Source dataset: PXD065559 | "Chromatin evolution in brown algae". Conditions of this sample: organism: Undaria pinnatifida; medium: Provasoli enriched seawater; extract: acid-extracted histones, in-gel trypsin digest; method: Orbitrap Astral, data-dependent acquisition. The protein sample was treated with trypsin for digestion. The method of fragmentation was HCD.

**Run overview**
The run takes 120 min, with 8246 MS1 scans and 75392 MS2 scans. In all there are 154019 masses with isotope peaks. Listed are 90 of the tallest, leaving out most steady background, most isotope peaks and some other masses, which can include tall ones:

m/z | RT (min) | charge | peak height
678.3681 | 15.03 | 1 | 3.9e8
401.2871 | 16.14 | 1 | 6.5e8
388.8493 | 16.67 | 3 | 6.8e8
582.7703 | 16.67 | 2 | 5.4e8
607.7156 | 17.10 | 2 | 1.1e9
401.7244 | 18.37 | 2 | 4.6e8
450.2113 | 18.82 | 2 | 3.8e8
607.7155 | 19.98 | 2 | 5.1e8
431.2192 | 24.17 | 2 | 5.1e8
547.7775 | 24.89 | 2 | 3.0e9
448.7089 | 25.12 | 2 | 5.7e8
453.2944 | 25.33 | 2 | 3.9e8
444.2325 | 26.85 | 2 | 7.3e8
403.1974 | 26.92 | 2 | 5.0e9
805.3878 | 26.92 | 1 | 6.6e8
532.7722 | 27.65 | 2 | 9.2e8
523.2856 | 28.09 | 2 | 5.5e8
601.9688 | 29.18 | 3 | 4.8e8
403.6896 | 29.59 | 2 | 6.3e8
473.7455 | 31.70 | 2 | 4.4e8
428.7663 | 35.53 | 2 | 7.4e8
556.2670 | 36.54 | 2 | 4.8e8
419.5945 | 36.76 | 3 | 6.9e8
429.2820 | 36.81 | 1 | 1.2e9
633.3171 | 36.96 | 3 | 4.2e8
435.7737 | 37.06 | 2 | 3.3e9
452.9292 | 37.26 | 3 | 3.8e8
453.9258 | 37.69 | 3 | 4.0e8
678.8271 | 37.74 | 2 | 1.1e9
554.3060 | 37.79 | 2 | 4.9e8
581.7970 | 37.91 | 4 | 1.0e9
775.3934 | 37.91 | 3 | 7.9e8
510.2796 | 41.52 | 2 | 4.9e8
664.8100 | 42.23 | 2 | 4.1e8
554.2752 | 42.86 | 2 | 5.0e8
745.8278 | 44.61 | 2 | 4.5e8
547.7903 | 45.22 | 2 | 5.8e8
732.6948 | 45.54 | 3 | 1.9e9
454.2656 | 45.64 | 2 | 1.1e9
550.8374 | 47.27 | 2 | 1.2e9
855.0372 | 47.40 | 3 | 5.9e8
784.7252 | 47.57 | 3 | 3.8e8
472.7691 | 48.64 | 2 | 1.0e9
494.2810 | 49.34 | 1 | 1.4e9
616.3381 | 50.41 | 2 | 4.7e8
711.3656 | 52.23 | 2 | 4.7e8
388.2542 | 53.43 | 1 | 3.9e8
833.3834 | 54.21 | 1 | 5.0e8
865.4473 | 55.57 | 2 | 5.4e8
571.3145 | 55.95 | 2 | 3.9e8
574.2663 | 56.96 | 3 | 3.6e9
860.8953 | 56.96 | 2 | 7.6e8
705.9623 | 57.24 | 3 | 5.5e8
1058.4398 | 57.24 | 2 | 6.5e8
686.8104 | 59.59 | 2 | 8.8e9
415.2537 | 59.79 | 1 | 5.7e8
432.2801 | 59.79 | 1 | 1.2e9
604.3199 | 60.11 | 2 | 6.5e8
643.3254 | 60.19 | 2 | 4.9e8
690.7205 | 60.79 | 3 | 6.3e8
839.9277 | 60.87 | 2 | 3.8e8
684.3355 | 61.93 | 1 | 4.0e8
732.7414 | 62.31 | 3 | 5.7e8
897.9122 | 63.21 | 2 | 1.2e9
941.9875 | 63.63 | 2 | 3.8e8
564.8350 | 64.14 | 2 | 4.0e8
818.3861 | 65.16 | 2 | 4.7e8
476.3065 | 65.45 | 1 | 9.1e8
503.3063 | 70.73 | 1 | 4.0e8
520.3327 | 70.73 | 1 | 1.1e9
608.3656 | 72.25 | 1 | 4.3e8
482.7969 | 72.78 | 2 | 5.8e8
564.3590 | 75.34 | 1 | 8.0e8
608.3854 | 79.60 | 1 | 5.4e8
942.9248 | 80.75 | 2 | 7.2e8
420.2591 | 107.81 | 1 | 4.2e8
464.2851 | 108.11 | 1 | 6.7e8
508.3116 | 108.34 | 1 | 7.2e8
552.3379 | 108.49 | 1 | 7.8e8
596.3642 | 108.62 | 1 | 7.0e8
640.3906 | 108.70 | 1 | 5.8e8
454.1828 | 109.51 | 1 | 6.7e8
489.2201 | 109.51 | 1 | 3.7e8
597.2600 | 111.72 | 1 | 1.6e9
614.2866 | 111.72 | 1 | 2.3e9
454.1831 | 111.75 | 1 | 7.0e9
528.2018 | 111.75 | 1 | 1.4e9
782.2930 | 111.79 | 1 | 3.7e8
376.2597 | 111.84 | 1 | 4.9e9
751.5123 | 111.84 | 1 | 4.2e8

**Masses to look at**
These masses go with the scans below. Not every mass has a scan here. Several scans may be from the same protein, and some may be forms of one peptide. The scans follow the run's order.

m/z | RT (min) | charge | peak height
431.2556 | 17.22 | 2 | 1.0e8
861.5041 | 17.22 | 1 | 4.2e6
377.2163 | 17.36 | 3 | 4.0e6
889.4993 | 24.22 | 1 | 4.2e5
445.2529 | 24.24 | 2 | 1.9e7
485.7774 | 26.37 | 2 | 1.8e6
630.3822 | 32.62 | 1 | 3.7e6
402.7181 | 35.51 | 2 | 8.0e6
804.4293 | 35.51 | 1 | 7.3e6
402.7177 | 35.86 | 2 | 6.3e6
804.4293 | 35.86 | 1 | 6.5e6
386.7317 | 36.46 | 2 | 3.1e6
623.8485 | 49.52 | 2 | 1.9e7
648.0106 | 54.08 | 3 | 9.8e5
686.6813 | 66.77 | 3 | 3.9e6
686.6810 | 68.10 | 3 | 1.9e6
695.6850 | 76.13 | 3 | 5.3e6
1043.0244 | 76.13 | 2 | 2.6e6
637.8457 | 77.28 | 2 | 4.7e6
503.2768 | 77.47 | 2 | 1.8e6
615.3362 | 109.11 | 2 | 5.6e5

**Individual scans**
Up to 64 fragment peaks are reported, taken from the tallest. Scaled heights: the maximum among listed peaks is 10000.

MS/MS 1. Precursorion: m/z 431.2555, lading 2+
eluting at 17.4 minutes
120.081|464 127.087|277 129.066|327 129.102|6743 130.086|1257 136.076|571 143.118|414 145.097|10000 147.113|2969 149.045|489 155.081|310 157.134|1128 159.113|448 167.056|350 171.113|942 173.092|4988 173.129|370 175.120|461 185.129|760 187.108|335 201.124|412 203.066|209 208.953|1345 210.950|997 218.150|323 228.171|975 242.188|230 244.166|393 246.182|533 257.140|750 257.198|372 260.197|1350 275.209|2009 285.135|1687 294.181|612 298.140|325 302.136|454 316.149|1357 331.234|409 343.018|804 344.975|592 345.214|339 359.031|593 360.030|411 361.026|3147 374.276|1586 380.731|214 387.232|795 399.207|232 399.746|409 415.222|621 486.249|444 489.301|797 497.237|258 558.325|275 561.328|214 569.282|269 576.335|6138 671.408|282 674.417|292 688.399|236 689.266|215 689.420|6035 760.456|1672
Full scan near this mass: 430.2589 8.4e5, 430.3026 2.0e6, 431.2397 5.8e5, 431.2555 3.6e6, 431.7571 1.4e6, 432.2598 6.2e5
Proposed sequence: TAISDVKK
ID confidence: confident
Source protein: ATP synthase subunit alpha (atpA, A0A6B7IHV9, Scytosiphon promiscuus)
Peaks accounted for: a_2 145.097 | y_1-H2O 129.102 | y_5 576.335 | y_6 689.420 | b_2 173.092 | y_1 147.113 | y_2 275.209 | y_7 760.456 | y_3 374.276 | internal-ISD 316.149 | y_1-NH3 130.086 | internal-AI-CO 157.134 | internal-VK 228.171 | y_4 489.301 | internal-AI 185.129 | internal-ISDV 415.222 | internal-SDV 302.136 | internal-IS 201.124 | y_2-H2O 257.198 | internal-IS-CO 173.129 | y_6^2 345.214 | internal-ISD-H2O 298.140 | b_2-H2O 155.081 | y_6-H2O 671.408 | y_5-H2O 558.325 | y_7^2 380.731 | internal-SD 203.066

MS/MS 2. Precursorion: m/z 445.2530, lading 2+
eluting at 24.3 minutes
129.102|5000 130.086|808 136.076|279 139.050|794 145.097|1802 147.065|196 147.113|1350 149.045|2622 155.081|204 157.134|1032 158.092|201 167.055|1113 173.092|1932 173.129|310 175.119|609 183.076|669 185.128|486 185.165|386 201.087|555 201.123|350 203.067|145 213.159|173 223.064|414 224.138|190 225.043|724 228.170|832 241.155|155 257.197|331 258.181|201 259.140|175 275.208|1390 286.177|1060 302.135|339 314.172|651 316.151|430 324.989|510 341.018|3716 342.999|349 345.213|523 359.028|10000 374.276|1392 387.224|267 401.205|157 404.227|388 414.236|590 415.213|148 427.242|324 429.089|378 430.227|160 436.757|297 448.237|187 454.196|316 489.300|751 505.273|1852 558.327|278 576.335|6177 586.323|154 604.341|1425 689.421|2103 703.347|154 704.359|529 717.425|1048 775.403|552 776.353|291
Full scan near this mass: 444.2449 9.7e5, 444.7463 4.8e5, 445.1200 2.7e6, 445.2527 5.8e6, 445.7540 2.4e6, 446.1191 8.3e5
Relative to scan 1, the neutral mass is about 28.00 Da heavier. Recurring here: that scan's y_1, y_2, y_3, y_4, y_5, y_6 and y_6^2. Shifted by that mass: scan 1's b_2 to 201.087.
Proposed sequence: (+27.99)-TAISDVKK
ID confidence: fairly confident
Source protein: ATP synthase subunit alpha (atpA, A0A6B7IHV9, Scytosiphon promiscuus)
Peaks accounted for: y_5 576.335 | y_1-H2O 129.102 | y_6 689.421 | a_2 173.092 | y_3 374.276 | y_2 275.208 | y_1 147.113 | a_3 286.177 | y_1-NH3 130.086 | y_4 489.300 | b_2-H2O 183.076 | b_3 314.172 | b_2 201.087 | y_6^2 345.213 | internal-ISD 316.151 | internal-SDV 302.135 | y_2-H2O 257.197 | y_5-H2O 558.327 | y_2-NH3 258.181 | internal-SDVK 430.227 | b_4 401.205

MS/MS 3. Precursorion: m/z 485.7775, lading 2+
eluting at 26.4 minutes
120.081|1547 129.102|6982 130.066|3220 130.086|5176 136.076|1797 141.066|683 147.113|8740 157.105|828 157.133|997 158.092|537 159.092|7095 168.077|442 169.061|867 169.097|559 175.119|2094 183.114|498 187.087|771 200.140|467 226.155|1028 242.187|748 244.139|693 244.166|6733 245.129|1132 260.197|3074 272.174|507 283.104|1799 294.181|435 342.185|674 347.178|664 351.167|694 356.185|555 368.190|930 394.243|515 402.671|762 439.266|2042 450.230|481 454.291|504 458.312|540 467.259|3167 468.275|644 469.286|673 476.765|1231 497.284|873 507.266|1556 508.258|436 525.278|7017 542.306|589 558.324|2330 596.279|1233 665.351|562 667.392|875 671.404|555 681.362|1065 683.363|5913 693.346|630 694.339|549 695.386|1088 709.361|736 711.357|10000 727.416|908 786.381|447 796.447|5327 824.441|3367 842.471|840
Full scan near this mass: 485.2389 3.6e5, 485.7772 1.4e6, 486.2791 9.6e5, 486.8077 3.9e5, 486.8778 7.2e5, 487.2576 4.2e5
Proposed sequence: (-17.03)-QKREWIK
ID confidence: leaning
Source protein: Desmoglein-1 (DSG1, Q02413, Homo sapiens), a common contaminant, if the peptide is right
Peaks accounted for: b_5 711.357 | y_1 147.113 | immonium W 159.092 | b_4 525.278 | y_1-H2O 129.102 | a_5 683.363 | a_6 796.447 | y_1-NH3 130.086 | b_6 824.441 | y_2 260.197 | b_4-H2O 507.266 | a_4 497.284 | y_2-H2O 242.187 | b_5-H2O^2 347.178 | b_5-H2O 693.346 | b_5^2 356.185

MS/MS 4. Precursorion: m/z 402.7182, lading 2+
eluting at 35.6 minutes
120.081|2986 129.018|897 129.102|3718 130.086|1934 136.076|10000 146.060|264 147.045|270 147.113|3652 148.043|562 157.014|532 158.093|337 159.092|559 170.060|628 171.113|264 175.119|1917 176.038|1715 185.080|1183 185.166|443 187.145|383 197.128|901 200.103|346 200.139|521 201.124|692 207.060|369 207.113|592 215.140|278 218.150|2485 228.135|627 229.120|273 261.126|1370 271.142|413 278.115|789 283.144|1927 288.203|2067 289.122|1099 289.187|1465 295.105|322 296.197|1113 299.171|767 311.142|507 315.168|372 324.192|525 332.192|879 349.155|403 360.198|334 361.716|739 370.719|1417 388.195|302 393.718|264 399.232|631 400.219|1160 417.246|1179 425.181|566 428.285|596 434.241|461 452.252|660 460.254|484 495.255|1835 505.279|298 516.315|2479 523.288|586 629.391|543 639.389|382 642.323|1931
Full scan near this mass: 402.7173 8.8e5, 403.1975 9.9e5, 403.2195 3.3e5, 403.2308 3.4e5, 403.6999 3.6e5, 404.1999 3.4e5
Proposed sequence: (+27.99)-M(+15.99)LVQAAK
ID confidence: fairly confident
Source protein: ATP synthase subunit 9, mitochondrial (atp9, V9PA57, Undaria pinnatifida)
Peaks accounted for: y_1-H2O 129.102 | y_1 147.113 | y_2 218.150 | y_5 516.315 | y_1-NH3 130.086 | b_1 176.038 | y_3 289.187 | precursor-CH4SO^2 370.719 | a_2 261.126 | y_4 417.246 | y_4-NH3 400.219 | b_2 289.122 | internal-VQA 299.171 | y_2-NH3 201.124 | b_4-CH4SO 452.252 | b_5-CH4SO 523.288 | a_1 148.043 | y_6 629.391 | b_3-CH4SO 324.192 | y_2-H2O 200.139 | internal-QAA 271.142 | a_3 360.198 | b_3 388.195 | precursor-H2O^2 393.718

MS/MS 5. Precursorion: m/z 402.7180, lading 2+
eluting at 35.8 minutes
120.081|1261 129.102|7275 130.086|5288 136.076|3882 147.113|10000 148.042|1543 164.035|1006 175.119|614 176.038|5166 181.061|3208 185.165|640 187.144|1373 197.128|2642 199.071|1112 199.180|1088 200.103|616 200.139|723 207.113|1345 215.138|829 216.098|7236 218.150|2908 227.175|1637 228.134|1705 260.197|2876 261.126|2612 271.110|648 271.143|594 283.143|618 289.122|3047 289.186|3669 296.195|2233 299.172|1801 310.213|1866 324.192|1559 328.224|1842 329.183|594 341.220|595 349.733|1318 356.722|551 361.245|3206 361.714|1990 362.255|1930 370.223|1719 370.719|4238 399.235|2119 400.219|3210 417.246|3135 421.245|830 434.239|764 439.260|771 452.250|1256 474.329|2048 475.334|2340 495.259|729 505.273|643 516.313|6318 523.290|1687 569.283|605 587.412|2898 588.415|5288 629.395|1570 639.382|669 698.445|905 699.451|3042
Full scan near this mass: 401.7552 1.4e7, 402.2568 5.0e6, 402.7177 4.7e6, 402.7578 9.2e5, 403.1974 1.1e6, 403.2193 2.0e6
Same precursor as scan 4 and at about the same time. Recurring here: scan 4's b_1, b_2, y_1, y_2, y_3, y_4, y_5 and y_6.
Proposed sequence: (+27.99)-M(+15.99)LVQAAK
ID confidence: fairly confident
Source protein: ATP synthase subunit 9, mitochondrial (atp9, V9PA57, Undaria pinnatifida)
Peaks accounted for: y_1 147.113 | y_1-H2O 129.102 | y_5 516.313 | y_1-NH3 130.086 | b_1 176.038 | precursor-CH4SO^2 370.719 | y_3 289.186 | y_4-NH3 400.219 | y_4 417.246 | b_2 289.122 | y_2 218.150 | a_2 261.126 | y_4-H2O 399.235 | internal-VQA 299.172 | b_5-CH4SO 523.290 | y_6 629.395 | b_3-CH4SO 324.192 | a_1 148.042 | b_4-CH4SO 452.250 | y_2-H2O 200.139 | b_2-H2O 271.110 | internal-LVQ 341.220 | internal-QAA 271.143

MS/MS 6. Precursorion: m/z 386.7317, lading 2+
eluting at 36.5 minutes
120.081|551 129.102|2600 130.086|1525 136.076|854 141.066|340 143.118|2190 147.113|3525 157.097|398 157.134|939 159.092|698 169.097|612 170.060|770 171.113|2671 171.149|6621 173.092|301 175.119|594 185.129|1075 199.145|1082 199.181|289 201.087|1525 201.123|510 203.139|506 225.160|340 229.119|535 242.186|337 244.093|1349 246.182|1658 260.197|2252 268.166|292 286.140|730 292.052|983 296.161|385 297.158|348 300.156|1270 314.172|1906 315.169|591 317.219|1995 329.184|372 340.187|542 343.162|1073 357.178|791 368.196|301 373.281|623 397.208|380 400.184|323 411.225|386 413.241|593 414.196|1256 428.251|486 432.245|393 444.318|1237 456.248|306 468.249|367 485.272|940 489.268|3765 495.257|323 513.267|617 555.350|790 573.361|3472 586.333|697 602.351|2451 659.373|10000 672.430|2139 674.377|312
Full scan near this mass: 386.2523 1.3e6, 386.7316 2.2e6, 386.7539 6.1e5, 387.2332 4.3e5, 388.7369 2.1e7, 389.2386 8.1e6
Proposed sequence: (+27.99)-TNVGILK
ID confidence: fairly confident
Source protein: Desmoglein-1 (DSG1, Q02413, Homo sapiens), a common contaminant
Peaks accounted for: y_1 147.113 | y_1-H2O 129.102 | y_2 260.197 | y_1-NH3 130.086 | b_2 244.093 | b_3 343.162 | a_5 485.272 | y_3 373.281 | b_5 513.267 | a_3 315.169 | y_2-H2O 242.186 | b_4 400.184 | b_5-H2O 495.257

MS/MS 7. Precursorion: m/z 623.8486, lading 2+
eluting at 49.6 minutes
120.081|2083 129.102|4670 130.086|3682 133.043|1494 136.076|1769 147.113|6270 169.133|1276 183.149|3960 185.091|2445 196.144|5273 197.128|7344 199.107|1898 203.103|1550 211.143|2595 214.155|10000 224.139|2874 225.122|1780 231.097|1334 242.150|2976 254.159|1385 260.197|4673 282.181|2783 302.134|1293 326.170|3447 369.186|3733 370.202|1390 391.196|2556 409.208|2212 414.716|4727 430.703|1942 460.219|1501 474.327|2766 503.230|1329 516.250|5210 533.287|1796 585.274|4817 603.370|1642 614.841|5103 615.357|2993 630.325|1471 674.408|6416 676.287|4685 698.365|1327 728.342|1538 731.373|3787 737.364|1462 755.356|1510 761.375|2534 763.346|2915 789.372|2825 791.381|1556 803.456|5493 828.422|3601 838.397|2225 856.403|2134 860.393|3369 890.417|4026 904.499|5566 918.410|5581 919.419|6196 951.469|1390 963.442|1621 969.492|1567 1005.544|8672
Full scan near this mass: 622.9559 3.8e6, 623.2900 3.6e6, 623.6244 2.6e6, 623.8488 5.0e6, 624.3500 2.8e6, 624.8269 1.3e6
Proposed sequence: QLTTEAETILK
ID confidence: confident
Source protein: ATP synthase subunit alpha (atpA, A0A6B7IHV9, Scytosiphon promiscuus)
Peaks accounted for: a_2 214.155 | y_9 1005.544 | y_6 674.408 | y_1 147.113 | y_8 904.499 | y_7 803.456 | precursor-H2O^2 614.841 | y_2 260.197 | y_1-H2O 129.102 | y_1-NH3 130.086 | b_3-NH3 326.170 | b_2 242.150 | b_2-H2O 224.139 | y_4 474.327 | b_8-H2O 856.403 | b_2-NH3 225.122 | y_5 603.370 | b_9-H2O 969.492 | b_7-H2O 755.356 | internal-TEA 302.134

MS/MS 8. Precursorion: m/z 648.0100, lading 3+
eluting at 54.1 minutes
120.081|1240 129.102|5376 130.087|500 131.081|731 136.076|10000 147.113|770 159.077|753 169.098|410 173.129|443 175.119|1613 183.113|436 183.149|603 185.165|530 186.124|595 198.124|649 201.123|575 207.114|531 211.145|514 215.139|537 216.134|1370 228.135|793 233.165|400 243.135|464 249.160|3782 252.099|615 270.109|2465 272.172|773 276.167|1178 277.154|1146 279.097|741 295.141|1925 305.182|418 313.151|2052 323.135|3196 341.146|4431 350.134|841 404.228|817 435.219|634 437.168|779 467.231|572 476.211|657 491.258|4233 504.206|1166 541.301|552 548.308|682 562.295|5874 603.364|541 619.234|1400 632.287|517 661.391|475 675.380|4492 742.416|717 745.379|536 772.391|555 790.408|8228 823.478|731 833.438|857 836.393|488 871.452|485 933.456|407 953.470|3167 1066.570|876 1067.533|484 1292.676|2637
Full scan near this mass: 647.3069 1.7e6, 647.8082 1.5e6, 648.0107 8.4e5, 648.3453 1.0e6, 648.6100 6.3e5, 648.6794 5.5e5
Proposed sequence: YLASSKPEYLEIINSSK
ID confidence: fairly confident
Source protein: ATP synthase subunit alpha (atpA, A0A6B7IHV9, Scytosiphon promiscuus)
Peaks accounted for: immonium Y 136.076 | y_1-H2O 129.102 | a_2 249.160 | y_11 1292.676 | y_2-H2O 216.134 | b_2 277.154 | y_9 1066.570 | y_15^2 833.438 | y_1 147.113 | y_5 548.308 | b_4 435.219 | internal-PEYLEI 745.379 | y_1-NH3 130.087 | y_6 661.391

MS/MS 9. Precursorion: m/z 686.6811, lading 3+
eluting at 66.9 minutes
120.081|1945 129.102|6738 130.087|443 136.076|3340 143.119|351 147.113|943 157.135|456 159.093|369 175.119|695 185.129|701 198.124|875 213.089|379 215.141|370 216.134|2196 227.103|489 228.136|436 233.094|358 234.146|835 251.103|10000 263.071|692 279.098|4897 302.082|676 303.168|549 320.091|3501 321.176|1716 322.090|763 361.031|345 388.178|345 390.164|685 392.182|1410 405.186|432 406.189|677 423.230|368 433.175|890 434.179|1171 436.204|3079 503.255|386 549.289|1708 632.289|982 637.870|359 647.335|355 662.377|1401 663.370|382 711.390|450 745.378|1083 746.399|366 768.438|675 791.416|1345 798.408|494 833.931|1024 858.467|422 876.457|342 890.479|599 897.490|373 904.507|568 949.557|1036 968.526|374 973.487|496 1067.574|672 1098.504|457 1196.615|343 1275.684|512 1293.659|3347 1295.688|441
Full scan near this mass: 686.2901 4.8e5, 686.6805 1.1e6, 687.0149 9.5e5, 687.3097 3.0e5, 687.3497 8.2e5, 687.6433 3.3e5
Proposed sequence: DYLASSKPEYLEIIN(+0.98)SSK
ID confidence: confident
Source protein: ATP synthase subunit alpha (atpA, A0A6B7IHV9, Scytosiphon promiscuus)
Peaks accounted for: a_2 251.103 | y_1-H2O 129.102 | b_2 279.098 | y_11 1293.659 | immonium Y 136.076 | y_4 436.204 | y_2-H2O 216.134 | y_3 321.176 | y_5 549.289 | b_3 392.182 | y_6 662.377 | y_7 791.416 | internal-PEYLEI 745.378 | y_15^2 833.931 | y_1 147.113 | y_2 234.146 | internal-LA 185.129 | internal-PEY 390.164 | y_9 1067.574 | y_16^2 890.479 | y_8 904.507 | y_3-H2O 303.168 | y_14^2 798.408 | internal-PE 227.103 | internal-LA-CO 157.135 | y_12^2 711.390 | y_1-NH3 130.087 | y_11^2 647.335 | y_10 1196.615

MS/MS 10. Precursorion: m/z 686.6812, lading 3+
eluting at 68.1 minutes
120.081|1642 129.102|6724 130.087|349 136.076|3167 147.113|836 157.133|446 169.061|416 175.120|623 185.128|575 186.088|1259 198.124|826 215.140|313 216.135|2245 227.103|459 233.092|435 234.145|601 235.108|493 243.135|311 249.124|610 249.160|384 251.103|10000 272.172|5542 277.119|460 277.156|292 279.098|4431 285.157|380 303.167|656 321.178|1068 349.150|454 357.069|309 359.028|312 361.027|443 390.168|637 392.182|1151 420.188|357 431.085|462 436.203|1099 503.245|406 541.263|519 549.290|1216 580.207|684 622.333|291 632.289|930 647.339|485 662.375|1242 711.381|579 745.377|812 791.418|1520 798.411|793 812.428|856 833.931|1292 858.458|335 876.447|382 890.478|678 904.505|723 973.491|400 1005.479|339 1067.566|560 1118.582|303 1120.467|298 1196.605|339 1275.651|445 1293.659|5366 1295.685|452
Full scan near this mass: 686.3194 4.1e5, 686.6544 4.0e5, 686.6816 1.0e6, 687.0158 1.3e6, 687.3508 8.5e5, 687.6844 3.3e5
Same precursor as scan 9. Recurring here: that scan's y_9, y_10, y_11, y_11^2, y_12^2, y_14^2, y_15^2 and y_16^2.
Proposed sequence: DYLASSKPEYLEIIN(+0.98)SSK
ID confidence: confident
Source protein: ATP synthase subunit alpha (atpA, A0A6B7IHV9, Scytosiphon promiscuus)
Peaks accounted for: a_2 251.103 | y_1-H2O 129.102 | y_11 1293.659 | b_2 279.098 | immonium Y 136.076 | y_2-H2O 216.135 | y_7 791.418 | y_15^2 833.931 | y_6 662.375 | y_5 549.290 | b_3 392.182 | y_4 436.203 | y_3 321.178 | y_1 147.113 | internal-PEYLEI 745.377 | y_14^2 798.411 | y_8 904.505 | y_16^2 890.478 | y_3-H2O 303.167 | internal-PEY 390.168 | y_2 234.145 | y_12^2 711.381 | internal-LA 185.128 | y_9 1067.566 | y_11^2 647.339 | internal-PE 227.103 | internal-LA-CO 157.133 | y_11-H2O 1275.651 | internal-YL-CO 249.160 | y_1-NH3 130.087 | y_10 1196.605 | internal-LE-CO 215.140 | internal-LE 243.135 | internal-YL 277.156

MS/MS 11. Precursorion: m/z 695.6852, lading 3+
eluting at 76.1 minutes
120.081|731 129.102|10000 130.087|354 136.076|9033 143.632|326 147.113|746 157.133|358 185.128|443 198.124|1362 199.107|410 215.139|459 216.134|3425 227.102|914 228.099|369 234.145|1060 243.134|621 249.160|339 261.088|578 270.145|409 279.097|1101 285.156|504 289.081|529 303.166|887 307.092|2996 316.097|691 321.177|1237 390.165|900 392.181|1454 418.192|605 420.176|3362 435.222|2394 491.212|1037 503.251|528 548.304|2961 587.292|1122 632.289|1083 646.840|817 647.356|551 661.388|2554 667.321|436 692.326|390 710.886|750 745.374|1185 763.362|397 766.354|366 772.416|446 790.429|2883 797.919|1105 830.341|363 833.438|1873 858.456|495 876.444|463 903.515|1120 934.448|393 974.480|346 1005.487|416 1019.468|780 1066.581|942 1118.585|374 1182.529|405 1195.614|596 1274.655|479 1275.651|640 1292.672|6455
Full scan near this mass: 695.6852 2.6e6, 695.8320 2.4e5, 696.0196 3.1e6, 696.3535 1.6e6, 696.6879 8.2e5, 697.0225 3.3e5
Against scan 10, the neutral mass is about 27.01 Da heavier. Recurring here: that scan's y_1, y_2 and y_3.
Proposed sequence: (+27.99)-DYLASSKPEYLEIINSSK
ID confidence: fairly confident
Source protein: ATP synthase subunit alpha (atpA, A0A6B7IHV9, Scytosiphon promiscuus)
Peaks accounted for: y_1-H2O 129.102 | immonium Y 136.076 | y_11 1292.672 | y_2-H2O 216.134 | b_3 420.176 | b_2 307.092 | y_5 548.304 | y_7 790.429 | y_6 661.388 | y_4 435.222 | y_15^2 833.438 | a_3 392.181 | y_3 321.177 | internal-PEYLEI 745.374 | y_8 903.515 | y_14^2 797.919 | a_2 279.097 | internal-PEYLE 632.289 | y_2 234.145 | b_4 491.212 | y_9 1066.581 | internal-PE 227.102 | internal-PEY 390.165 | y_3-H2O 303.166 | y_11^2 646.840 | b_9 1019.468 | y_12^2 710.886 | y_1 147.113 | y_11-NH3 1275.651 | internal-LE 243.134 | y_4-NH3 418.192 | y_10 1195.614 | b_2-H2O 289.081 | internal-PEYL 503.251 | y_11-H2O 1274.655 | internal-LE-CO 215.139 | y_7-H2O 772.416 | internal-LA 185.128 | internal-PE-CO 199.107 | b_10 1182.529 | internal-LA-CO 157.133 | y_1-NH3 130.087

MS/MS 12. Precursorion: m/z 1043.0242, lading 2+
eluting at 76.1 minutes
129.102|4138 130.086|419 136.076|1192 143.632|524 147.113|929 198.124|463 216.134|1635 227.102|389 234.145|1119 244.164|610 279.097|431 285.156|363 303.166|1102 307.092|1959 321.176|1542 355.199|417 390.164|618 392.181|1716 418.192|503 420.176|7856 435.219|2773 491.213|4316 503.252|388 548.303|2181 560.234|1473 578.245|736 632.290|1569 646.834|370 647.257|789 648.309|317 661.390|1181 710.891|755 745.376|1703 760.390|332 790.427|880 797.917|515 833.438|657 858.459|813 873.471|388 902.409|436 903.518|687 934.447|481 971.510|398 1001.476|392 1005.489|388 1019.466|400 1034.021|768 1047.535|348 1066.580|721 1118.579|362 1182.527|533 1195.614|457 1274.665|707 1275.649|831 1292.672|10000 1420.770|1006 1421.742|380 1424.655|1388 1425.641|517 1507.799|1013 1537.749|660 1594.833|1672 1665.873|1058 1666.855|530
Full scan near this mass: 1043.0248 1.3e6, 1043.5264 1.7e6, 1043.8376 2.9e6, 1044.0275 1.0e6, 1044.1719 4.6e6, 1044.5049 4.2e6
Same neutral mass as scan 11, in a different charge state and at about the same time. Shared peaks include scan 11's y_8, y_9, y_10, y_11, y_11^2, y_12^2, y_14^2 and y_15^2.
Proposed sequence: (+27.99)-DYLASSKPEYLEIINSSK
ID confidence: fairly confident
Source protein: ATP synthase subunit alpha (atpA, A0A6B7IHV9, Scytosiphon promiscuus)
Peaks accounted for: y_11 1292.672 | b_3 420.176 | b_4 491.213 | y_1-H2O 129.102 | y_4 435.219 | y_5 548.303 | b_2 307.092 | a_3 392.181 | internal-PEYLEI 745.376 | y_14 1594.833 | y_2-H2O 216.134 | internal-PEYLE 632.290 | y_3 321.176 | b_5-H2O 560.234 | b_12 1424.655 | immonium Y 136.076 | y_6 661.390 | y_2 234.145 | y_3-H2O 303.166 | y_15 1665.873 | y_13 1507.799 | y_12 1420.770 | y_1 147.113 | y_7 790.427 | y_11-NH3 1275.649 | precursor-H2O^2 1034.021 | y_12^2 710.891 | b_5 578.245 | y_9 1066.580 | y_11-H2O 1274.665 | y_8 903.518 | b_13 1537.749 | y_15^2 833.438 | internal-PEY 390.164 | b_10 1182.527 | y_14^2 797.917 | y_4-NH3 418.192 | y_10 1195.614 | a_2 279.097 | y_1-NH3 130.086 | internal-KPE 355.199 | b_9 1019.466 | y_17^2 971.510 | internal-PE 227.102 | internal-PEYL 503.252 | y_11^2 646.834 | b_11^2 648.309

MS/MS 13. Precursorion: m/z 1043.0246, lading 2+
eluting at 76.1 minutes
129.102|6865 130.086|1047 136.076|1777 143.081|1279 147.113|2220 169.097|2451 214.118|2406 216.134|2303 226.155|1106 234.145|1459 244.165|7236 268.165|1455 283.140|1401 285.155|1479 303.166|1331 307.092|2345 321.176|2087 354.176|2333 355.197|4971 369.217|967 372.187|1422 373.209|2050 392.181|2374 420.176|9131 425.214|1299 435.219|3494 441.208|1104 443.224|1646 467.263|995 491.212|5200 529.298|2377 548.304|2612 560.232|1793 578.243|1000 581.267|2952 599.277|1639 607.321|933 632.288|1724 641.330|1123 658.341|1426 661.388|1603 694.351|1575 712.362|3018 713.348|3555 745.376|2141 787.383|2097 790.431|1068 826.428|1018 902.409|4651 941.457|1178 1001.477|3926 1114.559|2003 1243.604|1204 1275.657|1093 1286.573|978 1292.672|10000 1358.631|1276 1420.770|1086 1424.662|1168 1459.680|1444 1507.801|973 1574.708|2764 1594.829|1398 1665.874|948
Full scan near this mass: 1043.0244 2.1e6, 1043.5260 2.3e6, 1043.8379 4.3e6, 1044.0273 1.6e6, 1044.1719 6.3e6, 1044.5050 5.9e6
The same precursor as scan 12 and at about the same time. Shared peaks include scan 12's y_5, y_6, y_7, y_11, y_12, y_13, y_14 and y_15.
Proposed sequence: (+27.99)-DYLASSKPEYLEIINSSK
ID confidence: fairly confident
Source protein: ATP synthase subunit alpha (atpA, A0A6B7IHV9, Scytosiphon promiscuus)
Peaks accounted for: y_11 1292.672 | b_3 420.176 | y_1-H2O 129.102 | b_4 491.212 | internal-KPE 355.197 | y_4 435.219 | y_5 548.304 | a_3 392.181 | b_2 307.092 | y_2-H2O 216.134 | y_1 147.113 | internal-PEYLEI 745.376 | y_3 321.176 | b_5-H2O 560.232 | immonium Y 136.076 | internal-PEYLE 632.288 | y_6 661.388 | y_2 234.145 | y_14 1594.829 | y_3-H2O 303.166 | b_12 1424.662 | internal-KP 226.155 | y_11-NH3 1275.657 | y_12 1420.770 | y_7 790.431 | y_1-NH3 130.086 | b_5 578.243 | y_13 1507.801 | y_15 1665.874

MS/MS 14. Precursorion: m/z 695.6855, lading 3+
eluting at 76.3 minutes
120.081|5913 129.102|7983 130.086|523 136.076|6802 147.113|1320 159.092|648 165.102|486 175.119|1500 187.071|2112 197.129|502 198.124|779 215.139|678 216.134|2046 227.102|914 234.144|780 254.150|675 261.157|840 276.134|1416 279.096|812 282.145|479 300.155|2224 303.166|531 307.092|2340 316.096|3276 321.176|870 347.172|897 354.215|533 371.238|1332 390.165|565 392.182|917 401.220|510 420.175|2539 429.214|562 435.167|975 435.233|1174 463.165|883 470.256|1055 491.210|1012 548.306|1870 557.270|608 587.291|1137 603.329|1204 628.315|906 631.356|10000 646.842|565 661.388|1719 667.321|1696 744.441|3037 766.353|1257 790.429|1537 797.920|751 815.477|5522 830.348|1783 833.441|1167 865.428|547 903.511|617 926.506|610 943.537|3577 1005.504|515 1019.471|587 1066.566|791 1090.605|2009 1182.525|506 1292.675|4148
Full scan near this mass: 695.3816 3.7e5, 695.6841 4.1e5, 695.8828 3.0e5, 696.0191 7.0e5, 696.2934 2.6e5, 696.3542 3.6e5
Same neutral mass as scan 13, at another charge and at about the same time. The peaks in common include scan 13's b_4, y_1, y_2, y_3, y_5, y_6, y_7 and y_11.
Proposed sequence: (+27.99)-DYLASSKPEYLEIINSSK
ID confidence: fairly confident
Source protein: ATP synthase subunit alpha (atpA, A0A6B7IHV9, Scytosiphon promiscuus)
Peaks accounted for: y_1-H2O 129.102 | immonium Y 136.076 | y_11 1292.675 | b_3 420.175 | b_2 307.092 | y_2-H2O 216.134 | y_5 548.306 | y_6 661.388 | y_7 790.429 | y_1 147.113 | y_15^2 833.441 | b_4 491.210 | a_3 392.182 | y_3 321.176 | a_2 279.096 | y_9 1066.566 | y_2 234.144 | y_14^2 797.920 | y_8 903.511 | b_9 1019.471 | internal-PEY 390.165 | y_11^2 646.842 | y_3-H2O 303.166 | y_1-NH3 130.086 | b_10 1182.525

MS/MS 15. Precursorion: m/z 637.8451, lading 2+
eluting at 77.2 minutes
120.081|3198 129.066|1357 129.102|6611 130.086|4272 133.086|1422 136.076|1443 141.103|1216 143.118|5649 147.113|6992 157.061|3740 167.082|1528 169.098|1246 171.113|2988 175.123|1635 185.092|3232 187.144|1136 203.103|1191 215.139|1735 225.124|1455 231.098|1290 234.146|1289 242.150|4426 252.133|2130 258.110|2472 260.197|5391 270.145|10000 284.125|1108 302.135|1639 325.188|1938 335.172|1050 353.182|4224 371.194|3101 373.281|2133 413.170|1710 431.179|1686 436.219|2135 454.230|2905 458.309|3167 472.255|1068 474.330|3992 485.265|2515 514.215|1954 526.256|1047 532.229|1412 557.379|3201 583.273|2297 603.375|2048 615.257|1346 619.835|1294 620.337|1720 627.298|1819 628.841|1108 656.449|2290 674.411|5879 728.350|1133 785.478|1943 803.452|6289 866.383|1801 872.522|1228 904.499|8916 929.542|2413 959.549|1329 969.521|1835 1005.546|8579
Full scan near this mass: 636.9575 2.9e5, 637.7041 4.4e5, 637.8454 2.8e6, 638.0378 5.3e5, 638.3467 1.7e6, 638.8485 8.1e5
Against scan 7, this peptide measures about 27.99 Da heavier. Recurring here: scan 7's y_1, y_2, y_4, y_5, y_6, y_7, y_8 and y_9. Moved by the same mass: that scan's b_2 to 270.145.
Proposed sequence: (+27.99)-QLTTEAETILK
ID confidence: fairly confident
Source protein: ATP synthase subunit alpha (atpA, A0A6B7IHV9, Scytosiphon promiscuus)
Peaks accounted for: b_2 270.145 | y_8 904.499 | y_9 1005.546 | y_1 147.113 | y_1-H2O 129.102 | y_7 803.452 | y_6 674.411 | y_2 260.197 | a_2 242.150 | y_1-NH3 130.086 | b_3-H2O 353.182 | y_4 474.330 | b_1 157.061 | internal-TT-H2O 185.092 | b_3 371.194 | b_4-H2O 454.230 | b_5-H2O 583.273 | y_3 373.281 | b_2-H2O 252.133 | y_5 603.375 | internal-LT 215.139 | internal-TEAE 431.179 | internal-TEA 302.135 | a_1 129.066 | internal-TE 231.098 | internal-TT 203.103 | internal-LT-CO 187.144 | precursor-H2O^2 628.841 | internal-TEA-H2O 284.125

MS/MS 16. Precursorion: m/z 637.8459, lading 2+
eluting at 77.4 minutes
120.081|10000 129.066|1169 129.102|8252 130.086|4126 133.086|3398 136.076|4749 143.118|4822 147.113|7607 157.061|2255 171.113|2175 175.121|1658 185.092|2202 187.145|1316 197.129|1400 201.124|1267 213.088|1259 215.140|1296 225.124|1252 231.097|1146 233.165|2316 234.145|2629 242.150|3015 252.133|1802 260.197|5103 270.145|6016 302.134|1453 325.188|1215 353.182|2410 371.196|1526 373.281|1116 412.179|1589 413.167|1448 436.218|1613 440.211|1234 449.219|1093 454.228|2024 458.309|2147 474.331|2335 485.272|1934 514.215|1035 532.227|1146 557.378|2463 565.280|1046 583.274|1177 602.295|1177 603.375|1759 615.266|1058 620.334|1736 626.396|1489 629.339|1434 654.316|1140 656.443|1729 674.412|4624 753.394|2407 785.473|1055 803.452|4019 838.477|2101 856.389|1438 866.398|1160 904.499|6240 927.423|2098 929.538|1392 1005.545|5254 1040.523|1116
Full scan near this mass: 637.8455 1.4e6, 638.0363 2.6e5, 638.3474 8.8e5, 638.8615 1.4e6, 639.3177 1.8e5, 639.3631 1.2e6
Same precursor as scan 15 and at about the same time. Shared peaks include that scan's y_2, y_3, y_4, y_5, y_6, y_7, y_8 and y_9.
Proposed sequence: (+27.99)-QLTTEAETILK
ID confidence: fairly confident
Source protein: ATP synthase subunit alpha (atpA, A0A6B7IHV9, Scytosiphon promiscuus)
Peaks accounted for: y_1-H2O 129.102 | y_1 147.113 | y_8 904.499 | b_2 270.145 | y_9 1005.545 | y_2 260.197 | y_6 674.412 | y_1-NH3 130.086 | y_7 803.452 | a_2 242.150 | b_3-H2O 353.182 | y_4 474.331 | b_1 157.061 | b_4-H2O 454.228 | b_2-H2O 252.133 | y_5 603.375 | b_3 371.196 | internal-TEA 302.134 | precursor-NH3^2 629.339 | internal-LT-H2O 197.129 | internal-LT-CO 187.145 | internal-LT 215.140 | internal-TE-H2O 213.088 | b_5-H2O 583.274 | a_1 129.066 | internal-TE 231.097 | b_6-H2O 654.316 | y_3 373.281

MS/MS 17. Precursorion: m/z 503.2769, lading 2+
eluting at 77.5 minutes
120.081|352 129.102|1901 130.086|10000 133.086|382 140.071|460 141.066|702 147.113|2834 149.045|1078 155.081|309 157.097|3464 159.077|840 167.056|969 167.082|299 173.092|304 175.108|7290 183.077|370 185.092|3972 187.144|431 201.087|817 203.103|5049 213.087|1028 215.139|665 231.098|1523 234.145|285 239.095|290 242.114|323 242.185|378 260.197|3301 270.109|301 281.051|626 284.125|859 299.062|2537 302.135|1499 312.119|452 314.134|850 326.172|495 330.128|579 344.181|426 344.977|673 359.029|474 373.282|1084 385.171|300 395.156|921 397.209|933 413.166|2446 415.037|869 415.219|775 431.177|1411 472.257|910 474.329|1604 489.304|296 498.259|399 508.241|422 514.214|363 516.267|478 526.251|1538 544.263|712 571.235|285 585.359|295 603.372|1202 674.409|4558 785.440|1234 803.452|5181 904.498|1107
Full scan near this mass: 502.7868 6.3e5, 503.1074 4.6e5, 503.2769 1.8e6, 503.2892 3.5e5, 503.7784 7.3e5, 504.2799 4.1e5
Against scan 7, this peptide measures about 241.14 Da lighter. Shared peaks include that scan's y_1, y_2, y_4, y_5, y_6, y_7 and y_8.
Proposed sequence: TTEAETILK
ID confidence: confident
Source protein: ATP synthase subunit alpha (atpA, A0A6B7IHV9, Scytosiphon promiscuus)
Peaks accounted for: y_1-NH3 130.086 | a_2 175.108 | y_7 803.452 | b_2 203.103 | y_6 674.409 | b_2-H2O 185.092 | y_2 260.197 | y_1 147.113 | y_1-H2O 129.102 | y_4 474.329 | internal-TE 231.098 | internal-TEA 302.135 | internal-TEAE 431.177 | y_7-H2O 785.440 | y_5 603.372 | y_8 904.498 | y_3 373.282 | internal-TE-H2O 213.087 | internal-TEA-H2O 284.125 | b_3-H2O 314.134 | internal-EA 201.087 | internal-AETI 415.219 | internal-TI 215.139 | internal-EAE 330.128 | internal-ETI-H2O 326.172 | internal-EAE-H2O 312.119 | internal-TI-CO 187.144 | internal-ETI 344.181 | y_2-H2O 242.185 | internal-EA-H2O 183.077 | b_5-H2O 514.214 | internal-EA-CO 173.092 | b_4-H2O 385.171 | y_5-H2O 585.359

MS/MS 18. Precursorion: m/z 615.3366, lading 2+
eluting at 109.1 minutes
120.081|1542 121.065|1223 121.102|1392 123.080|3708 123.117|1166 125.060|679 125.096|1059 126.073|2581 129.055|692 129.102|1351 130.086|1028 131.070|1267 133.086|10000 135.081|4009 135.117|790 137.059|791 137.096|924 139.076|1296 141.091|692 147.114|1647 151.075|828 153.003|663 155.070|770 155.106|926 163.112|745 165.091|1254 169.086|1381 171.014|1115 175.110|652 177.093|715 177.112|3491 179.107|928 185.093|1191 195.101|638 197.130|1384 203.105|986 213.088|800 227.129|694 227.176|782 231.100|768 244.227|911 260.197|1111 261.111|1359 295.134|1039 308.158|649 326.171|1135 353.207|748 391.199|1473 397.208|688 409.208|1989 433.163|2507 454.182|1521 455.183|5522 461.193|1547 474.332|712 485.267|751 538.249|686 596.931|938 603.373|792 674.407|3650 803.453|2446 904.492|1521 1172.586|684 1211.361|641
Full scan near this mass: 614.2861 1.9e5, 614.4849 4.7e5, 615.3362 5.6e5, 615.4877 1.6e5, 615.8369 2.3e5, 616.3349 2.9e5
Compared with scan 7, the neutral mass is about 17.02 Da lighter. The peaks in common include scan 7's y_1, y_2, y_4, y_5, y_6, y_7 and y_8.
Proposed sequence: (-17.03)-QLTTEAETILK
ID confidence: confident
Source protein: ATP synthase subunit alpha (atpA, A0A6B7IHV9, Scytosiphon promiscuus)
Peaks accounted for: y_6 674.407 | y_7 803.453 | b_4-H2O 409.208 | y_1 147.114 | y_8 904.492 | a_2 197.130 | y_1-H2O 129.102 | b_3 326.171 | y_2 260.197 | y_1-NH3 130.086 | y_5 603.373 | y_4 474.332 | b_5-H2O 538.249 | b_3-H2O 308.158

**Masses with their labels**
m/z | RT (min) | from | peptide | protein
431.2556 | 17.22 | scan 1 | TAISDVKK | atpA
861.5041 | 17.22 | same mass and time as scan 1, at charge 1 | TAISDVKK | atpA
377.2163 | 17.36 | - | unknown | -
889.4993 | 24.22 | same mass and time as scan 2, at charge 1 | (+27.99)-TAISDVKK | atpA
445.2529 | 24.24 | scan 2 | (+27.99)-TAISDVKK | atpA
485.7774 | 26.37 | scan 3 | (-17.03)-QKREWIK (uncertain) | DSG1 of Homo sapiens, a contaminant, if the peptide is right
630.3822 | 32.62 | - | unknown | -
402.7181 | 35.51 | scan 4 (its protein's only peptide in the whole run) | (+27.99)-M(+15.99)LVQAAK | atp9 (rests on one peptide)
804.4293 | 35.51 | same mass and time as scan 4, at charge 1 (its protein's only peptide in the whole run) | (+27.99)-M(+15.99)LVQAAK | atp9 (rests on one peptide)
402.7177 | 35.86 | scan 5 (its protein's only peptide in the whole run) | (+27.99)-M(+15.99)LVQAAK | atp9 (rests on one peptide)
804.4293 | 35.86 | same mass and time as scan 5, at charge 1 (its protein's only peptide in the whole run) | (+27.99)-M(+15.99)LVQAAK | atp9 (rests on one peptide)
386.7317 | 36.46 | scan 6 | (+27.99)-TNVGILK | DSG1 of Homo sapiens, a contaminant
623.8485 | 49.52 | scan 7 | QLTTEAETILK | atpA
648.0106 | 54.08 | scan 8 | YLASSKPEYLEIINSSK | atpA
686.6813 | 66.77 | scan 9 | DYLASSKPEYLEIIN(+0.98)SSK | atpA
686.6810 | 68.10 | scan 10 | DYLASSKPEYLEIIN(+0.98)SSK | atpA
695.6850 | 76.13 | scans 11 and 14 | (+27.99)-DYLASSKPEYLEIINSSK | atpA
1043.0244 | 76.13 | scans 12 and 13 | (+27.99)-DYLASSKPEYLEIINSSK | atpA
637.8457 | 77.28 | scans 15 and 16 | (+27.99)-QLTTEAETILK | atpA
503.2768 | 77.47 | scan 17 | TTEAETILK | atpA
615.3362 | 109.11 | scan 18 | (-17.03)-QLTTEAETILK | atpA

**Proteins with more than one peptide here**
- Scans 1, 2, 7, 8, 9, 10, 11, 12, 13, 14, 15, 16, 17 and 18: 5 peptides of ATP synthase subunit alpha (atpA, A0A6B7IHV9, Scytosiphon promiscuus). These scans cover residues 461-497 of its 501 residues.